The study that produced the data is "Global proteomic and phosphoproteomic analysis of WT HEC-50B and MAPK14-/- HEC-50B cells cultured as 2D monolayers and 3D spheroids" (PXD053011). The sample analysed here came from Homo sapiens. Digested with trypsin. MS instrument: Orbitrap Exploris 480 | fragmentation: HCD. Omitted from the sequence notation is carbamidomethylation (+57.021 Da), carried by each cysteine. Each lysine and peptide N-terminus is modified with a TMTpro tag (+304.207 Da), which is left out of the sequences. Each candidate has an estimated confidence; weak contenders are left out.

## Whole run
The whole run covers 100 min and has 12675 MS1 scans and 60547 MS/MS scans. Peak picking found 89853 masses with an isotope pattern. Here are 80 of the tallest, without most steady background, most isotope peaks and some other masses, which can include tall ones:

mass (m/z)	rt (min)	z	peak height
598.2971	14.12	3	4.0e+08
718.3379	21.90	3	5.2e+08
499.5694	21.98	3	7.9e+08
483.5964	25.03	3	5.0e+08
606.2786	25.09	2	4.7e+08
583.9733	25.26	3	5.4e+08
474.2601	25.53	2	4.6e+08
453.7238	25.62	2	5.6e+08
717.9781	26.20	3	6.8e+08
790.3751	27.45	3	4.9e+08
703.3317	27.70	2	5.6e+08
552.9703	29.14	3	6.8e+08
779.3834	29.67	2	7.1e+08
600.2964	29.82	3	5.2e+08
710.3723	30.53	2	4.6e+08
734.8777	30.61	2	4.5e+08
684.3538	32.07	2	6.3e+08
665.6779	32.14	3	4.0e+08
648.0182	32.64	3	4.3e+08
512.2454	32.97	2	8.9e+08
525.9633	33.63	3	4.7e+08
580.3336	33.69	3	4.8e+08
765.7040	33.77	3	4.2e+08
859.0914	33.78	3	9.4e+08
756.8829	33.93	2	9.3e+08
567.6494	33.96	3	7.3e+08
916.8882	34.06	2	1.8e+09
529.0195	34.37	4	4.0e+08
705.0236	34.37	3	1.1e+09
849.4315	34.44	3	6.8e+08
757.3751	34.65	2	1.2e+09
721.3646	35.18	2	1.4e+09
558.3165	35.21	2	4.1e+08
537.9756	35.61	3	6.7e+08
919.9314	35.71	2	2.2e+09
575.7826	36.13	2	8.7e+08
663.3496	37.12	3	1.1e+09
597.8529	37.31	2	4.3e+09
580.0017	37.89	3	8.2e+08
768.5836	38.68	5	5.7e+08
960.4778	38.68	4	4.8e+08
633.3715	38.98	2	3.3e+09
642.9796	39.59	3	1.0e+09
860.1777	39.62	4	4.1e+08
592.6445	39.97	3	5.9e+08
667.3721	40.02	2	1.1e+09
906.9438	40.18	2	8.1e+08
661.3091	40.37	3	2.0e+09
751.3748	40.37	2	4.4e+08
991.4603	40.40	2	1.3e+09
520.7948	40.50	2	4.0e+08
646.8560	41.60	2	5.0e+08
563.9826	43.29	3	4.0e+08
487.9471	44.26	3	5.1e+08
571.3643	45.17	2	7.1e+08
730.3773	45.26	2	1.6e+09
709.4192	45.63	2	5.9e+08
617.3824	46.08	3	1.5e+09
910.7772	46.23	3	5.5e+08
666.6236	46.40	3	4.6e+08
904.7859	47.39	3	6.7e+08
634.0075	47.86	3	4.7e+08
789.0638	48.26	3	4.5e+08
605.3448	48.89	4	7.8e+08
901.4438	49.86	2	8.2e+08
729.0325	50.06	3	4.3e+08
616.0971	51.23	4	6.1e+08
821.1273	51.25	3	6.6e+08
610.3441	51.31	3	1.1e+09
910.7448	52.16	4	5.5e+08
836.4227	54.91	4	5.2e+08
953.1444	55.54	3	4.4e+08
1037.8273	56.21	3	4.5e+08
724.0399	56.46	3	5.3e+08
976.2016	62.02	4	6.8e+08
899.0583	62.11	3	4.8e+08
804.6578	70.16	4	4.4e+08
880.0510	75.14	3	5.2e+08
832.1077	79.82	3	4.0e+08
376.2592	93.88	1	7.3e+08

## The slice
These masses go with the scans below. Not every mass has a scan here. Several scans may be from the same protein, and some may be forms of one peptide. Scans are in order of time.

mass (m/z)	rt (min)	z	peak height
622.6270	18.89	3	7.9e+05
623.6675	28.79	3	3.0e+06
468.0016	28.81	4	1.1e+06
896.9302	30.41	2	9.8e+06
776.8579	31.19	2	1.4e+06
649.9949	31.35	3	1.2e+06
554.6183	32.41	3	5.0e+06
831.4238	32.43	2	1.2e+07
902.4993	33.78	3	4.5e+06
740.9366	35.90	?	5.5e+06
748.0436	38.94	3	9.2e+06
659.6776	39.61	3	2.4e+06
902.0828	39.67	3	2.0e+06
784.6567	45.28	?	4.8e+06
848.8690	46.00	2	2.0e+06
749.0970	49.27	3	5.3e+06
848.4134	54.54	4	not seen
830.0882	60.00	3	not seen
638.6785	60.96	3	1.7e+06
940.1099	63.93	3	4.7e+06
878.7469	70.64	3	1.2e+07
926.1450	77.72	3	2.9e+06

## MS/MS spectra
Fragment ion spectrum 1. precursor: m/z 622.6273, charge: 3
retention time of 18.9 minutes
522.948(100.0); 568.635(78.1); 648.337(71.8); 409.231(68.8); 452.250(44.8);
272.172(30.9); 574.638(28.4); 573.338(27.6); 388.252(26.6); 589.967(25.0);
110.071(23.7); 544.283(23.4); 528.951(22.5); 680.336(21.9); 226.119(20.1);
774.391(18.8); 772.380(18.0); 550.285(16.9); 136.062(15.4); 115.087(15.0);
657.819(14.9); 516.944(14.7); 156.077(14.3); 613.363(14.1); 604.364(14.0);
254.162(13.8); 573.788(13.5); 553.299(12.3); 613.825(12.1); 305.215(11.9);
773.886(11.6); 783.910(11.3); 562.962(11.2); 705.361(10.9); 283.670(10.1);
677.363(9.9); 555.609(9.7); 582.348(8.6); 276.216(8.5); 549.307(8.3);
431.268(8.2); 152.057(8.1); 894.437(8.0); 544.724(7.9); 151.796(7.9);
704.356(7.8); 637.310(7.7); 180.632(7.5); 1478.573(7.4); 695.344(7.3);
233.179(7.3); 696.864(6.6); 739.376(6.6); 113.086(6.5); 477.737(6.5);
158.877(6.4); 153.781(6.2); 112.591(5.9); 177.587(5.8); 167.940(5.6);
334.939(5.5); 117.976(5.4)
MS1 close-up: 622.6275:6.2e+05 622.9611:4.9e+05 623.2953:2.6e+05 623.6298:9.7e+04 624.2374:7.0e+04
Interpretation: M(+15.99)PQPSSGRES(+79.97)PRH, probability 0.30; other, probability 0.70
From: NADH dehydrogenase [ubiquinone] flavoprotein 3, mitochondrial (NDUFV3, P56181), if the peptide is right
Peak assignments:
110.071: H immonium
156.077: y1+
305.215: cleaved tag
409.231: y3+
452.250: b1+
549.307: b2+
589.967: prec-H3PO4+++
613.363: b3-CH4SO+
637.310: b9-NH3++
677.363: b3+
680.336: b10-H3PO4++

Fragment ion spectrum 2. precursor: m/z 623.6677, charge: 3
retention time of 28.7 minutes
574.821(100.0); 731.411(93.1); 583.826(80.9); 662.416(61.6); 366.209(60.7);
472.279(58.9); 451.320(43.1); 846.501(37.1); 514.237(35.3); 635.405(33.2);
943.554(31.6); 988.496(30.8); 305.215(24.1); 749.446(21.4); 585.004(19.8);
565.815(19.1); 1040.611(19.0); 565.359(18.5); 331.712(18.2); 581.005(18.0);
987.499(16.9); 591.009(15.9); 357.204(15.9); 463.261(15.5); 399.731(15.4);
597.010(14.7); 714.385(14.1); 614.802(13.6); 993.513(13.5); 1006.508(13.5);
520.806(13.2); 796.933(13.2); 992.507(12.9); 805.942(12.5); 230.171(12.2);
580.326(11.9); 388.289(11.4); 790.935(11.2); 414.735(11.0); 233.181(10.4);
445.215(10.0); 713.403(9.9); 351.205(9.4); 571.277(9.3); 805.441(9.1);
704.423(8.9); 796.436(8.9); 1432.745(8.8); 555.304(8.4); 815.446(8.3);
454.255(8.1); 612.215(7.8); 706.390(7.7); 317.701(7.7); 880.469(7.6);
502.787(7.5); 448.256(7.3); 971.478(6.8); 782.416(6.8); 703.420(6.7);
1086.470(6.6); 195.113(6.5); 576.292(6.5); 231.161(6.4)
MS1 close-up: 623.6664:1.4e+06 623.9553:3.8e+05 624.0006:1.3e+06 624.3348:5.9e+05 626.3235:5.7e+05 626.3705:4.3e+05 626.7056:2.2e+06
Interpretation: RNSS(+79.97)PPPSPNK, probability 0.90; RNS(+79.97)SPPPSPNK, probability 0.05
The peaks do not settle the modification site.
From: Plasma membrane calcium-transporting ATPase 1 (ATP2B1, P20020)
Peak assignments, assuming the first:
195.113: internal-PP
231.161: b1++
305.215: cleaved tag
331.712: y3++
366.209: b4-H3PO4++
414.735: b5-H3PO4++
451.320: y1+
463.261: b6-H3PO4++
472.279: y6++
520.806: y7++
555.304: b8-H3PO4++
565.359: y2+
591.009: prec-H3PO4+++
662.416: y3+
731.411: b4-H3PO4+
749.446: y4+
846.501: y5+
943.554: y6+
1040.611: y7+

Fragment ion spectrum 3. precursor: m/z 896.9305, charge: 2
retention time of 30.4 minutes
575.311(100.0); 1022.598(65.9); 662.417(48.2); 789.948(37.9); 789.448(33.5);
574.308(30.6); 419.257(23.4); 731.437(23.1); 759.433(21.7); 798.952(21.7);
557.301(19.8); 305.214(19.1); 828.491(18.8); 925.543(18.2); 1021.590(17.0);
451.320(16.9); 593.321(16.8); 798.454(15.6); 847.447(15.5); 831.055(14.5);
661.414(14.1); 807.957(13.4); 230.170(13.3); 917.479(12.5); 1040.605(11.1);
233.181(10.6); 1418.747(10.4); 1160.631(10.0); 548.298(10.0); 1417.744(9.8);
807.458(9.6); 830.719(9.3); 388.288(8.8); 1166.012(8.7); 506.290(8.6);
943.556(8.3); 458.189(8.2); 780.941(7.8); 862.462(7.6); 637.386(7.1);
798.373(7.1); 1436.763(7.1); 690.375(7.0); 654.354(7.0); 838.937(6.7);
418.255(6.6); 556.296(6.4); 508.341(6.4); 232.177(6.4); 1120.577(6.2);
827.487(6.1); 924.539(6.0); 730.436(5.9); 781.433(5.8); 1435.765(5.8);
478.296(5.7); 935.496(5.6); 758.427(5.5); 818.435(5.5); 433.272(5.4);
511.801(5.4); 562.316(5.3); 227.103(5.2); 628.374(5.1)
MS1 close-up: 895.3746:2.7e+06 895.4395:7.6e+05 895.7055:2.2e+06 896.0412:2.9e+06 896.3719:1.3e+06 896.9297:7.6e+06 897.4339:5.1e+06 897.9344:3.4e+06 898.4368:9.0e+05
Interpretation: NSS(+79.97)PPPS(+79.97)PNK, probability 0.99
From: Plasma membrane calcium-transporting ATPase 1 (ATP2B1, P20020)
Peak assignments:
305.214: cleaved tag
419.257: b1+
451.320: y1+
478.296: a2+
506.290: b2+
511.801: y7-H3PO4++
575.311: b3-H3PO4+
662.417: y3+
731.437: y4-H3PO4+
828.491: y5-H3PO4+
925.543: y6-H3PO4+
1022.598: y7-H3PO4+
1120.577: y7+

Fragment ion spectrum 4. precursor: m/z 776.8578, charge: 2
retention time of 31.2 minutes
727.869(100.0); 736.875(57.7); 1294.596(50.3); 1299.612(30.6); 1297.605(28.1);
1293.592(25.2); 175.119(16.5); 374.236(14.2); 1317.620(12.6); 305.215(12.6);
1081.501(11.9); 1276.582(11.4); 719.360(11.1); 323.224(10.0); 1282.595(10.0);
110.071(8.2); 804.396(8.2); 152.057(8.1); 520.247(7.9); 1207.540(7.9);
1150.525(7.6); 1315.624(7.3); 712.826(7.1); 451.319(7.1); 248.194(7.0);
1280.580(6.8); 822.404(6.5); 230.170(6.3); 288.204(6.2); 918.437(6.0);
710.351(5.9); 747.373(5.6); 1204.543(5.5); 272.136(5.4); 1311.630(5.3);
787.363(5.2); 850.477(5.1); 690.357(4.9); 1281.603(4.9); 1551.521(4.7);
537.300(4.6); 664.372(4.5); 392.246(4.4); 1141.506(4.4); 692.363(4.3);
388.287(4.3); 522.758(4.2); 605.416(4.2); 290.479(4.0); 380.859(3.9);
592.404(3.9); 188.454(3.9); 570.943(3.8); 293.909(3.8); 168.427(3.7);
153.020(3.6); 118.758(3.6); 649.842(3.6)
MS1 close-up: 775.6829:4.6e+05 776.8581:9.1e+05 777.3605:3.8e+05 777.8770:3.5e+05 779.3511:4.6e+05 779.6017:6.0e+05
Interpretation: S(+79.97)YNGGGIGSSNR, probability 0.99
From: H(+)/Cl(-) exchange transporter 5 (CLCN5, P51795)
Peak assignments:
175.119: y1+
272.136: y2-NH3+
305.215: cleaved tag
520.247: y5+
537.300: b2-H3PO4+
690.357: y7+
727.869: prec-H3PO4++
747.373: y8+
787.363: y9-NH3+
804.396: y9+
822.404: b6-H3PO4+
918.437: y10+
1081.501: y11+

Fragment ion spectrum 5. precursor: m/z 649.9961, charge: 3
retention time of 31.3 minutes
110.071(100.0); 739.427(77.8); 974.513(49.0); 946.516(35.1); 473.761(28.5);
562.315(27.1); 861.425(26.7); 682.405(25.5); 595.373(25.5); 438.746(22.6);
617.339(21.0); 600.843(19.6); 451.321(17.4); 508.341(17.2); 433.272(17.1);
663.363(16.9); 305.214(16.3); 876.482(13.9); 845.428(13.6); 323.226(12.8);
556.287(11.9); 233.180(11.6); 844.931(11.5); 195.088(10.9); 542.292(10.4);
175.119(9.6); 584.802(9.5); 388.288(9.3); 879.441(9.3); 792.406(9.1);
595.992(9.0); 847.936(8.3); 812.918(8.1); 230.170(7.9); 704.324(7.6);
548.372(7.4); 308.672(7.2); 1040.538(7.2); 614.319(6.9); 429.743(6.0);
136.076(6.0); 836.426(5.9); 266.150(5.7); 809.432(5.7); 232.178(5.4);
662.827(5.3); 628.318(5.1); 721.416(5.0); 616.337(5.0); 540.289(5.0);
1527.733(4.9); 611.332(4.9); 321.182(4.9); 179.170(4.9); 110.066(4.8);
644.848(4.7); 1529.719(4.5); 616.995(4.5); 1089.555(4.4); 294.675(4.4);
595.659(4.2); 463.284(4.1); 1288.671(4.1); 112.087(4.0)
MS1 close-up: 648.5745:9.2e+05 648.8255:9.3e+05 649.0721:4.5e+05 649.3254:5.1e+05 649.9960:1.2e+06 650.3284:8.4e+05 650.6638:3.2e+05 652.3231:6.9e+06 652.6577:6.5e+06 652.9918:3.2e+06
Interpretation: QETES(+79.97)LHGSSGK, probability 0.99
From: Exocyst complex component 1 (EXOC1, Q9NV70)
Peak assignments:
110.071: H immonium
195.088: internal-HG
305.214: cleaved tag
429.743: y6-H2O++
433.272: b1+
438.746: y6++
451.321: y1+
508.341: y2+
556.287: b7-H3PO4++
562.315: b2+
584.802: b8-H3PO4++
595.373: y3+
617.339: prec-H3PO4+++
628.318: b9-H3PO4++
644.848: y10-H3PO4++
663.363: b3+
682.405: y4+
721.416: y5-H2O+
739.427: y5+
792.406: b4+
861.425: b5-H3PO4+
876.482: y6+
974.513: b6-H3PO4+
1288.671: y10-H3PO4+

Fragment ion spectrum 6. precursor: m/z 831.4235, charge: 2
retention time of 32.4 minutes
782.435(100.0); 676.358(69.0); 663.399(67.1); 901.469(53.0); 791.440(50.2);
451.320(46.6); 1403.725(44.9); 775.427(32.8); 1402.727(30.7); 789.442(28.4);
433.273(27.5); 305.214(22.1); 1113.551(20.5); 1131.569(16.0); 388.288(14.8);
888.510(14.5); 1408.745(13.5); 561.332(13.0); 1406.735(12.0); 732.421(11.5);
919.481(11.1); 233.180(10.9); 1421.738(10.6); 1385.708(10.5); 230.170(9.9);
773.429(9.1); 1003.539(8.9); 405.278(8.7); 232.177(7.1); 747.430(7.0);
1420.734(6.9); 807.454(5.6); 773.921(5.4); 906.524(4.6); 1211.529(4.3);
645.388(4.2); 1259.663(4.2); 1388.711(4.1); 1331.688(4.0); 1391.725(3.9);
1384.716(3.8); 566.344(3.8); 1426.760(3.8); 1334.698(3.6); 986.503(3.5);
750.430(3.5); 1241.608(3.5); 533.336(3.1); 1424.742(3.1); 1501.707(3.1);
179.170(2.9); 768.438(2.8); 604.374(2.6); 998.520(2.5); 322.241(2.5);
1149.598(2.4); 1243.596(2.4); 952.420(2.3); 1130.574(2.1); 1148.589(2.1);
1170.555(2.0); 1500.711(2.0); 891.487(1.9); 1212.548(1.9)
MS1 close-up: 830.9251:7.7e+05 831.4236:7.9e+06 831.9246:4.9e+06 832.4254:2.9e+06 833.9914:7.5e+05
Interpretation: QQDVGS(+79.97)PDK, probability 0.99
From: Serine/threonine-protein kinase WNK2 (WNK2, Q9Y3S1)
Peak assignments:
305.214: cleaved tag
405.278: a1+
433.273: b1+
451.320: y1+
533.336: a2+
561.332: b2+
566.344: y2+
645.388: y3-H2O+
663.399: y3+
676.358: b3+
732.421: y4-H3PO4+
747.430: a4+
775.427: b4+
782.435: prec-H3PO4++
789.442: y5-H3PO4+
888.510: y6-H3PO4+
901.469: b6-H3PO4+
998.520: b7-H3PO4+
1003.539: y7-H3PO4+
1113.551: b8-H3PO4+
1211.529: b8+
1212.548: y8-NH3+

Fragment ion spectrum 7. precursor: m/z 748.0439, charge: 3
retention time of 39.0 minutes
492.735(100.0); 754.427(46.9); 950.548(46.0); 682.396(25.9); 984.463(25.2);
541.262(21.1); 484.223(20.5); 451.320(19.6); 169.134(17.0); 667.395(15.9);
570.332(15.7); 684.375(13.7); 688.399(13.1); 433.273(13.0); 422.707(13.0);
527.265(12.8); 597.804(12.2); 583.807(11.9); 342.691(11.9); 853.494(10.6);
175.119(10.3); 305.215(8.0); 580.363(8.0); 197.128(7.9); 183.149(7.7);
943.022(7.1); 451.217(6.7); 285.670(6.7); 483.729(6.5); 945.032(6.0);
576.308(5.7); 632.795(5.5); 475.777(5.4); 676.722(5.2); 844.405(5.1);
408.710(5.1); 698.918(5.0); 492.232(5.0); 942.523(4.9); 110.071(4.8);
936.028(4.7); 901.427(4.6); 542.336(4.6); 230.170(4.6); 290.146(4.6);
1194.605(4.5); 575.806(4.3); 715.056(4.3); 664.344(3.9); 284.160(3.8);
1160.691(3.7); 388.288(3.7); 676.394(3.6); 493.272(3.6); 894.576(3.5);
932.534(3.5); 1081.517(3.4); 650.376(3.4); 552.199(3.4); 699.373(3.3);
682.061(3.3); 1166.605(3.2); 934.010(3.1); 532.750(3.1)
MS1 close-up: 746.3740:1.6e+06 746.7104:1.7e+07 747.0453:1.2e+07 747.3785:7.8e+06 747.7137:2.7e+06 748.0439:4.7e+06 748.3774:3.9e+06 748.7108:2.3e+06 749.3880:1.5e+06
Interpretation: QHNCGT(+79.97)PLPVSSEK, probability 0.99
From: Exocyst complex component 1 (EXOC1, Q9NV70)
Peak assignments:
110.071: H immonium
169.134: internal-PV-CO
197.128: internal-PV
284.160: internal-PVS
285.670: b2++
305.215: cleaved tag
342.691: b3++
422.707: b4++
433.273: b1+
451.217: b5++
451.320: y1+
475.777: y6++
492.735: b6-H3PO4++
541.262: b7-H3PO4++
542.336: a2+
570.332: b2+
580.363: y2+
597.804: b8-H3PO4++
667.395: y3+
684.375: b3+
754.427: y4+
844.405: b4+
853.494: y5+
901.427: b5+
932.534: y6-H2O+
950.548: y6+
984.463: b6-H3PO4+
1081.517: b7-H3PO4+
1160.691: y8+
1194.605: b8-H3PO4+

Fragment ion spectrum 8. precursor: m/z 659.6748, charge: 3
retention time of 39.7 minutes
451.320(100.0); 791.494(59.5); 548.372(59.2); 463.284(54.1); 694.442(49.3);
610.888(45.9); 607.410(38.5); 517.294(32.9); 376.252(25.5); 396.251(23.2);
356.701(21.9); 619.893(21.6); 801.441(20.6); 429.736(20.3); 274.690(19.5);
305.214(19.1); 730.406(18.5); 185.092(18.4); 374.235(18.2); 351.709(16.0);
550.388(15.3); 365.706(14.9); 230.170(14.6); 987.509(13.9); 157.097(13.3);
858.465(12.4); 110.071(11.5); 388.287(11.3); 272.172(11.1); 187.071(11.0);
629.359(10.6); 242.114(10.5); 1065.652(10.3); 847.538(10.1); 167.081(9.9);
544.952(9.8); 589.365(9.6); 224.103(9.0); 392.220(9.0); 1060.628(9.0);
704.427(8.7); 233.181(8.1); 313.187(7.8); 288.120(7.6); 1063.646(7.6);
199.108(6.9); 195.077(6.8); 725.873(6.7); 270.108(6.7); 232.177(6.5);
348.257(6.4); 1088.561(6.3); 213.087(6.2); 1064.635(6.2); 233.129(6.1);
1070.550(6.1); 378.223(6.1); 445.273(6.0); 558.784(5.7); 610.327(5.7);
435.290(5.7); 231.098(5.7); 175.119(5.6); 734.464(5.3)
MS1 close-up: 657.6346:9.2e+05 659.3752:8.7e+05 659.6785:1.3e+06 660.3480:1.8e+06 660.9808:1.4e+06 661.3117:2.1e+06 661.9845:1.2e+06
Interpretation: ASPS(+79.97)TAGETPSGVK, probability 0.70; ASPST(+79.97)AGETPSGVK, probability 0.20
The peaks do not settle the modification site.
From: Translation initiation factor eIF2B subunit delta (EIF2B4, Q9UI10)
Peak assignments, assuming the first:
157.097: internal-GV
167.081: internal-SP-H2O
185.092: internal-SP
187.071: internal-GE
199.108: internal-TP
213.087: internal-ET-H2O
224.103: internal-PSG-H2O
231.098: internal-ET
242.114: internal-PSG
270.108: internal-GET-H2O
288.120: internal-GET
305.214: cleaved tag
348.257: a1+
376.252: b1+
396.251: y5++
435.290: a2+
445.273: b2-H2O+
451.320: y1+
463.284: b2+
550.388: y2+
607.410: y3+
629.359: b4-H3PO4+
694.442: y4+
730.406: b5-H3PO4+
791.494: y5+
801.441: b6-H3PO4+
858.465: b7-H3PO4+
987.509: b8-H3PO4+
1088.561: b9-H3PO4+

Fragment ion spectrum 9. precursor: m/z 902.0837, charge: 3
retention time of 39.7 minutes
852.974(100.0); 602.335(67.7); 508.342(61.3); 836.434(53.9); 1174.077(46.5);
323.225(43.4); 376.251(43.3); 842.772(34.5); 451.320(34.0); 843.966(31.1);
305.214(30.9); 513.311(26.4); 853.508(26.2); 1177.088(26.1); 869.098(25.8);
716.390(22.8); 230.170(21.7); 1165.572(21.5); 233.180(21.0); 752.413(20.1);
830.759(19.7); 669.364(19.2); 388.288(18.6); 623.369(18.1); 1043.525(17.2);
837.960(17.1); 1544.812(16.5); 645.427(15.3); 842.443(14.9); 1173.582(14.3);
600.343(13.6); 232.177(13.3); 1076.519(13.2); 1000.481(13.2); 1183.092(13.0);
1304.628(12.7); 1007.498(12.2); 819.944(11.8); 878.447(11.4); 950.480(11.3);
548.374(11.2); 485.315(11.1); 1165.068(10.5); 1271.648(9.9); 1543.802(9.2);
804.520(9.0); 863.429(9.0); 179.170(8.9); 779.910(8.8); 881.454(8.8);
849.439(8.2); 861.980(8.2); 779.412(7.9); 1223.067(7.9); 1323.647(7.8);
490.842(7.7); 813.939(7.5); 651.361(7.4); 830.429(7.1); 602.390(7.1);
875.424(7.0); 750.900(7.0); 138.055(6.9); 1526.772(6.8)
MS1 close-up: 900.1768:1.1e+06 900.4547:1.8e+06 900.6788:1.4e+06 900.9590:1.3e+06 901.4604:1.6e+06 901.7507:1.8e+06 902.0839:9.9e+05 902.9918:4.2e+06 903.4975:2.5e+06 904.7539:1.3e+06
Interpretation: none found

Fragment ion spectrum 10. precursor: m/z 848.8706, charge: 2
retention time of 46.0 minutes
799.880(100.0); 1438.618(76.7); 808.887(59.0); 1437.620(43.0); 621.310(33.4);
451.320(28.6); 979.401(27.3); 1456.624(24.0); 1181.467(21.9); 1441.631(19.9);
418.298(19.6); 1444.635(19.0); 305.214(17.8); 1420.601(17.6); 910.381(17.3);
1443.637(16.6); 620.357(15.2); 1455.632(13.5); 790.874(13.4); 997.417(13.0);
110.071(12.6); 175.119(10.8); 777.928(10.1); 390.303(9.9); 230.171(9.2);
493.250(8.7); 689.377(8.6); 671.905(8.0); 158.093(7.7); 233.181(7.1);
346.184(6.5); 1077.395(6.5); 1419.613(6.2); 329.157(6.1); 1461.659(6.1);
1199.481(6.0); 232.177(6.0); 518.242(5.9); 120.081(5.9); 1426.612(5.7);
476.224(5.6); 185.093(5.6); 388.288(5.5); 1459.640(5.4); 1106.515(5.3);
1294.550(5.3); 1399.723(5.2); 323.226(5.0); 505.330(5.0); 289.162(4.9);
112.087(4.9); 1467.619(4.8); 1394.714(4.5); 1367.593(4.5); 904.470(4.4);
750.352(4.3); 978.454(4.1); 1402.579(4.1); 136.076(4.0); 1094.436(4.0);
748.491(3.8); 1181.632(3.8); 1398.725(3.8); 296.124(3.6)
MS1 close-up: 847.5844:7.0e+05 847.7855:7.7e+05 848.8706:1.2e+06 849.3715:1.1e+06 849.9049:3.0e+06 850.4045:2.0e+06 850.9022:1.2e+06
Interpretation: LSDS(+79.97)CEGAFGGGR, probability 0.99
From: Serine/threonine-protein kinase WNK2 (WNK2, Q9Y3S1)
Peak assignments:
112.087: R-NH3 immonium
120.081: F immonium
158.093: y1-NH3+
175.119: y1+
289.162: y3+
305.214: cleaved tag
329.157: y4-NH3+
346.184: y4+
390.303: a1+
418.298: b1+
476.224: y5-NH3+
493.250: y5+
505.330: b2+
620.357: b3+
621.310: y7+
689.377: b4-H3PO4+
750.352: y8+
799.880: prec-H3PO4++
910.381: y9+
978.454: b6-H3PO4+
979.401: y10-H3PO4+
1094.436: y11-H3PO4+
1106.515: b8-H3PO4+
1181.467: y12-H3PO4+

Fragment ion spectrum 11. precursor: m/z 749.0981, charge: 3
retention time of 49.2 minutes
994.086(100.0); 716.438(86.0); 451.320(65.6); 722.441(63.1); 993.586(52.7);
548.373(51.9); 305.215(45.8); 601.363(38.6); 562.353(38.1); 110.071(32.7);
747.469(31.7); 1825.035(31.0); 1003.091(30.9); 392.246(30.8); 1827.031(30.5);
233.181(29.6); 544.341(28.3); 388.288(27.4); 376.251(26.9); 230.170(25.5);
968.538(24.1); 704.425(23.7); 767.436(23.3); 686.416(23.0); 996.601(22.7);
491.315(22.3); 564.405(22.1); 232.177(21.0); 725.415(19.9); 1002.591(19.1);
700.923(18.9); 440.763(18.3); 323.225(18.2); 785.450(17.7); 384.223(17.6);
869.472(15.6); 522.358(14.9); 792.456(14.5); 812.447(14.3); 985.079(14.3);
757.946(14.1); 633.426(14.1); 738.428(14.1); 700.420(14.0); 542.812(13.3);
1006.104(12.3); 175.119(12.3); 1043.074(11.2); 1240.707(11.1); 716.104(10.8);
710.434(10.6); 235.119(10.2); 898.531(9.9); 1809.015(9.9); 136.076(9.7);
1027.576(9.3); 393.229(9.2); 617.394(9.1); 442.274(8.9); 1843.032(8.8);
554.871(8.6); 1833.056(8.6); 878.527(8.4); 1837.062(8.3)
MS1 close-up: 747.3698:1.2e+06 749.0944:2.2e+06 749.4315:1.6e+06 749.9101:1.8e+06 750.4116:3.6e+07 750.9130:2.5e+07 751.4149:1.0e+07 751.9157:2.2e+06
Interpretation: SVAYSGVKNS(+79.97)LK, probability 0.99
From: Plasma membrane calcium-transporting ATPase 1 (ATP2B1, P20020)
Peak assignments:
136.076: Y immonium
305.215: cleaved tag
392.246: b1+
451.320: y1+
491.315: b2+
544.341: b3-H2O+
562.353: b3+
564.405: y2+
633.426: y3-H3PO4+
700.923: b8++
716.438: prec-H3PO4+++
725.415: b4+
747.469: y4-H3PO4+
757.946: b9++
792.456: b10-H3PO4++
812.447: b5+
869.472: b6+
878.527: y11-H3PO4++
968.538: b7+

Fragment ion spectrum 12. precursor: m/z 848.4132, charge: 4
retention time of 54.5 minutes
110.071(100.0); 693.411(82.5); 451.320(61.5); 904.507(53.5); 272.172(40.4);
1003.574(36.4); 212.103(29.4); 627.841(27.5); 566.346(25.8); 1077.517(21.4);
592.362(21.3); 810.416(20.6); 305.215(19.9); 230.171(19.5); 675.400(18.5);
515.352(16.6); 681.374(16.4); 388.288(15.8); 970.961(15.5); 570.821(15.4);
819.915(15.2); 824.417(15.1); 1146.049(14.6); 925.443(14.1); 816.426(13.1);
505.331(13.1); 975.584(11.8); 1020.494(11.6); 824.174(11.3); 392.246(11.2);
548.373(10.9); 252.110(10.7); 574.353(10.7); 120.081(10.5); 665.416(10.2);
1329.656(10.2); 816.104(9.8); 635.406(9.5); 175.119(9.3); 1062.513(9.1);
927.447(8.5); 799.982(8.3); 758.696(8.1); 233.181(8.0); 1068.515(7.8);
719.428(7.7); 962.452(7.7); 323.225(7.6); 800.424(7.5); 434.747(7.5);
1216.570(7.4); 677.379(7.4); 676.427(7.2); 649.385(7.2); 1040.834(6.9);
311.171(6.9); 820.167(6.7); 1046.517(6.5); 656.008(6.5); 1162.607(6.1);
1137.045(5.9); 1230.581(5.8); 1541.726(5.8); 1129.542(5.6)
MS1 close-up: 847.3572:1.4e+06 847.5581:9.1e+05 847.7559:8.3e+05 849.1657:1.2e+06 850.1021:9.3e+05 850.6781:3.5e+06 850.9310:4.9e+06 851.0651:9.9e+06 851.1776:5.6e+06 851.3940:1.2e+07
Interpretation: unknown

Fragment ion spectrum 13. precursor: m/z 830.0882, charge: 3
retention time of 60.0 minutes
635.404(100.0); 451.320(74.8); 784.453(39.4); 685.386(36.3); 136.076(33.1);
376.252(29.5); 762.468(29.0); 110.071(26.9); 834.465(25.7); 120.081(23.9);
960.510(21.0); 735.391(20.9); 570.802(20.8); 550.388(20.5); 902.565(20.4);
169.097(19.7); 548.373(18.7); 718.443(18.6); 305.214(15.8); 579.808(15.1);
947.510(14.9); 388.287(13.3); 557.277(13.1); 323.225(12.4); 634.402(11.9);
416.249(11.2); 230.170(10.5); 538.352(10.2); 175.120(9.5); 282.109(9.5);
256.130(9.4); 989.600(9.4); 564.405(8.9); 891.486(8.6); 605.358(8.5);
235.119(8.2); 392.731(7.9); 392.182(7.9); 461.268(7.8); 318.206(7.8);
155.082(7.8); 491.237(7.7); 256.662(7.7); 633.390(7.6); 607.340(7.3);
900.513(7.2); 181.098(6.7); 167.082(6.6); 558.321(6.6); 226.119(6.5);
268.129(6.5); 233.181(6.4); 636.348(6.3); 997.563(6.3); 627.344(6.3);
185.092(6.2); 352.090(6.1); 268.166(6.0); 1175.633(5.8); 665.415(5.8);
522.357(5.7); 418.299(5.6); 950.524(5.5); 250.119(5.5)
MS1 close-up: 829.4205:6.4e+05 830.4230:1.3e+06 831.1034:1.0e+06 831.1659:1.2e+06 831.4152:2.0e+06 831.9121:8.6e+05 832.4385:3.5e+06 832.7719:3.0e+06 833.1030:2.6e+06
Interpretation: APPDVYLDEAPSS(+79.97)PDVK, probability 0.90; APPDVYLDEAPS(+79.97)SPDVK, probability 0.05
The peaks do not settle the modification site.
From: Serine/threonine-protein kinase WNK2 (WNK2, Q9Y3S1)
Peak assignments, assuming the first:
136.076: Y immonium
256.130: internal-APS
305.214: cleaved tag
352.090: internal-PSS(+79.97)
376.252: b1+
392.182: internal-YLD
416.249: y5-H3PO4++
451.320: y1+
550.388: y2+
557.277: y7++
665.415: y3+
685.386: b4+
762.468: y4+
784.453: b5+
947.510: b6+
1175.633: b8+

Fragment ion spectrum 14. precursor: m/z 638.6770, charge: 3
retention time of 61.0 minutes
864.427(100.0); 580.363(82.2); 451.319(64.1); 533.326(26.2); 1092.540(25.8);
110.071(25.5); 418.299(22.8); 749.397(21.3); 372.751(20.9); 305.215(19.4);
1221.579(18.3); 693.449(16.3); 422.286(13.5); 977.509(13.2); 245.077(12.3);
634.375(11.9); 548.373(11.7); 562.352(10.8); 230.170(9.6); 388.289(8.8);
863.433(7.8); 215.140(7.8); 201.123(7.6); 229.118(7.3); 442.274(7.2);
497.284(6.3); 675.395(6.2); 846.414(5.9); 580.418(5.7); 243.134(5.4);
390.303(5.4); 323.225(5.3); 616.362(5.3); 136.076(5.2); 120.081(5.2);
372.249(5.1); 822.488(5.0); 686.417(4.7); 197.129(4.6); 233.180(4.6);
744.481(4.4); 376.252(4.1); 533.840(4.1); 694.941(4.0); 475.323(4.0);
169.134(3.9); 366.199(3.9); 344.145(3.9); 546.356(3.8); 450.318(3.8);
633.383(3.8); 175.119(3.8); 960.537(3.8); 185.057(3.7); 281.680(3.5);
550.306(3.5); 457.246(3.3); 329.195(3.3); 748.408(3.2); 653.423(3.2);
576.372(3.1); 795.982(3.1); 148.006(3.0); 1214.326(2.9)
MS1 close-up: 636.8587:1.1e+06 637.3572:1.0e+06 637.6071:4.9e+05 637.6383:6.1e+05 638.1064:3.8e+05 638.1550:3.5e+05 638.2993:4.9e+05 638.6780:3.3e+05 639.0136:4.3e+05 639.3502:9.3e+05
Interpretation: LDTDDLDEIEK, probability 0.99
From: ATP-dependent RNA helicase DDX19B (DDX19B, Q9UMR2) (or a close relative)
Peak assignments:
201.123: internal-DL-CO
215.140: internal-EI-CO
229.118: internal-DL
243.134: internal-EI
245.077: internal-DE
281.680: y2-H2O++
305.215: cleaved tag
344.145: internal-DDL
390.303: a1+
418.299: b1+
451.319: y1+
533.326: b2+
562.352: y2-H2O+
580.363: y2+
616.362: b3-H2O+
634.375: b3+
693.449: y3+
749.397: b4+
822.488: y4+
846.414: b5-H2O+
864.427: b5+
977.509: b6+
1092.540: b7+
1221.579: b8+

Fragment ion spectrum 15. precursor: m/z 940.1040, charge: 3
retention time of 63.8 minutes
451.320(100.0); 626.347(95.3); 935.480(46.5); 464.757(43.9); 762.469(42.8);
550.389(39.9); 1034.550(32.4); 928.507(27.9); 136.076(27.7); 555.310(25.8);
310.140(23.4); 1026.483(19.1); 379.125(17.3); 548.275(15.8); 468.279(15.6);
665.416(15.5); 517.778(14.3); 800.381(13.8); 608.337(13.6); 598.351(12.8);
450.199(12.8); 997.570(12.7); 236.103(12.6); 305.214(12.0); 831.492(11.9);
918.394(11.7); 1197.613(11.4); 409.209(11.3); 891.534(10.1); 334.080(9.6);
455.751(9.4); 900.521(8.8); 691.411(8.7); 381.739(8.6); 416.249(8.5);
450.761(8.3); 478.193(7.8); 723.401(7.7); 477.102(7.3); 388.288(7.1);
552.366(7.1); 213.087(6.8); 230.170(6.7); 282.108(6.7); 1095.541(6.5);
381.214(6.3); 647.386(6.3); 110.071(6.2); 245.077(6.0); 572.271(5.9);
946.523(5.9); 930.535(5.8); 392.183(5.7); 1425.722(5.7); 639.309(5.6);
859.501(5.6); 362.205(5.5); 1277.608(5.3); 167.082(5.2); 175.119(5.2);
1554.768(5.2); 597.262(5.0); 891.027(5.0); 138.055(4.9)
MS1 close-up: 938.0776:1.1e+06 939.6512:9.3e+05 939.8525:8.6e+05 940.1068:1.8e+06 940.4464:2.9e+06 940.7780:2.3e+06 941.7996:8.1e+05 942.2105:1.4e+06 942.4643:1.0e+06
Relative to scan 13, the neutral mass is about 330.05 Da heavier. Recurring here: that scan's y1+, y2+, y3+ and y4+.
Interpretation: YSAPPDVYLDEAPS(+79.97)S(+79.97)PDVK, probability 0.90
From: Serine/threonine-protein kinase WNK2 (WNK2, Q9Y3S1)
Peak assignments:
136.076: Y immonium
213.087: internal-PD
245.077: internal-DE
305.214: cleaved tag
310.140: internal-PPD
381.739: y4++
392.183: internal-YLD
409.209: internal-PPDV
416.249: y5-H3PO4++
451.320: y1+
468.279: b1+
548.275: y7-H3PO4++
550.389: y2+
555.310: b2+
572.271: internal-PPDVY
597.262: y7++
598.351: a3+
608.337: b3-H2O+
626.347: b3+
665.416: y3+
723.401: b4+
762.469: y4+
831.492: y5-H3PO4+
935.480: b6+
1034.550: b7+
1095.541: y7-H3PO4+
1197.613: b8+
1425.722: b10+
1554.768: b11+

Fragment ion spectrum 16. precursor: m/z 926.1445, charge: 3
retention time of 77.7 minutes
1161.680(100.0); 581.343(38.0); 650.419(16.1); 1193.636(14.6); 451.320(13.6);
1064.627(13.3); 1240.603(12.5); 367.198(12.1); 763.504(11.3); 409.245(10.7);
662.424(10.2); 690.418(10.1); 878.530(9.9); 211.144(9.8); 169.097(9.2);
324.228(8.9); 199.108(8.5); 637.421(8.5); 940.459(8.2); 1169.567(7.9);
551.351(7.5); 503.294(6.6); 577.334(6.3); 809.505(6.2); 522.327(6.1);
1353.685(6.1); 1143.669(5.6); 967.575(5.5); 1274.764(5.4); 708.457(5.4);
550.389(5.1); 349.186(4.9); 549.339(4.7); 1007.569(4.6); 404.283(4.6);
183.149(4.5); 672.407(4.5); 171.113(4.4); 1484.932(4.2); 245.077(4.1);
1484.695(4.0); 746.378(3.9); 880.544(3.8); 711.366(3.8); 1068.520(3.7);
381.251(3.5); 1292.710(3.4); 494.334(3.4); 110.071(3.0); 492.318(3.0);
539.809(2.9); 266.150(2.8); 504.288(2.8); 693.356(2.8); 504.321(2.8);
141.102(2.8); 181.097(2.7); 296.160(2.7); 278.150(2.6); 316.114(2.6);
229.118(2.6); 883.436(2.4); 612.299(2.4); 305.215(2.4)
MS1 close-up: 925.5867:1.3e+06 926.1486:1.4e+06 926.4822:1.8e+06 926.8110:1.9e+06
Interpretation: VFVLDEADVMIATQGHQDQSIR, probability 0.99
From: ATP-dependent RNA helicase DDX19B (DDX19B, Q9UMR2) (or a close relative)
Peak assignments:
110.071: H immonium
305.215: cleaved tag
316.114: internal-DEA
404.283: b1+
503.294: y4+
551.351: b2+
650.419: b3+
746.378: y6+
763.504: b4+
878.530: b5+
883.436: y7+
940.459: y8+
1007.569: b6+
1068.520: y9+
1169.567: y10+
1193.636: b8+
1240.603: y11+
1292.710: b9+
1353.685: y12+

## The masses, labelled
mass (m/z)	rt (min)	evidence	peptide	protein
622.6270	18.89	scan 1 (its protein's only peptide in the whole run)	M(+15.99)PQPSSGRES(+79.97)PRH (only a guess)	NDUFV3, if the peptide is right (rests on one peptide)
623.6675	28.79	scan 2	RNSS(+79.97)PPPSPNK (site uncertain)	ATP2B1
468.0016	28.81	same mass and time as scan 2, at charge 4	RNSS(+79.97)PPPSPNK (site uncertain)	ATP2B1
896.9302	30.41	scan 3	NSS(+79.97)PPPS(+79.97)PNK	ATP2B1
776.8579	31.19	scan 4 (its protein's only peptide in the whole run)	S(+79.97)YNGGGIGSSNR	CLCN5 (rests on one peptide)
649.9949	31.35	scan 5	QETES(+79.97)LHGSSGK	EXOC1
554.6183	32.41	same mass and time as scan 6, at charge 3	QQDVGS(+79.97)PDK	WNK2
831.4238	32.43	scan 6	QQDVGS(+79.97)PDK	WNK2
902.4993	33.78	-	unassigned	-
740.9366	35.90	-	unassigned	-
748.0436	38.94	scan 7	QHNCGT(+79.97)PLPVSSEK	EXOC1
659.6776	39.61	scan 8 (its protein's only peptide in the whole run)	ASPS(+79.97)TAGETPSGVK (site uncertain)	EIF2B4 (rests on one peptide)
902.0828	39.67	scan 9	unassigned	-
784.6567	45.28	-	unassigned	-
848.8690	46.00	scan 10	LSDS(+79.97)CEGAFGGGR	WNK2
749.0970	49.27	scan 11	SVAYSGVKNS(+79.97)LK	ATP2B1
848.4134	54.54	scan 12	unassigned	-
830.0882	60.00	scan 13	APPDVYLDEAPSS(+79.97)PDVK (site uncertain)	WNK2
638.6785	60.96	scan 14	LDTDDLDEIEK	DDX19B (or a close relative)
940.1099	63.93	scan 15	YSAPPDVYLDEAPS(+79.97)S(+79.97)PDVK	WNK2
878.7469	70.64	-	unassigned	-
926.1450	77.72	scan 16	VFVLDEADVMIATQGHQDQSIR	DDX19B (or a close relative)

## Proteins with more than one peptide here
- Scans 2, 3 and 11: 3 peptides of Plasma membrane calcium-transporting ATPase 1 (ATP2B1, P20020). These scans cover residues 8-19 and 1175-1185 of its 1220 residues.
- Scans 5 and 7: 2 peptides of Exocyst complex component 1 (EXOC1, Q9NV70). These scans cover residues 455-466 and 563-576 of its 894 residues.
- Scans 6, 10, 13 and 15: 4 peptides of Serine/threonine-protein kinase WNK2 (WNK2, Q9Y3S1). These scans cover residues 555-563, 1149-1161 and 1804-1822 of its 2297 residues.
- Scans 14 and 16: 2 peptides of ATP-dependent RNA helicase DDX19B (DDX19B, Q9UMR2). These scans cover residues 238-259 and 466-476 of its 479 residues. Each could also come from a close relative.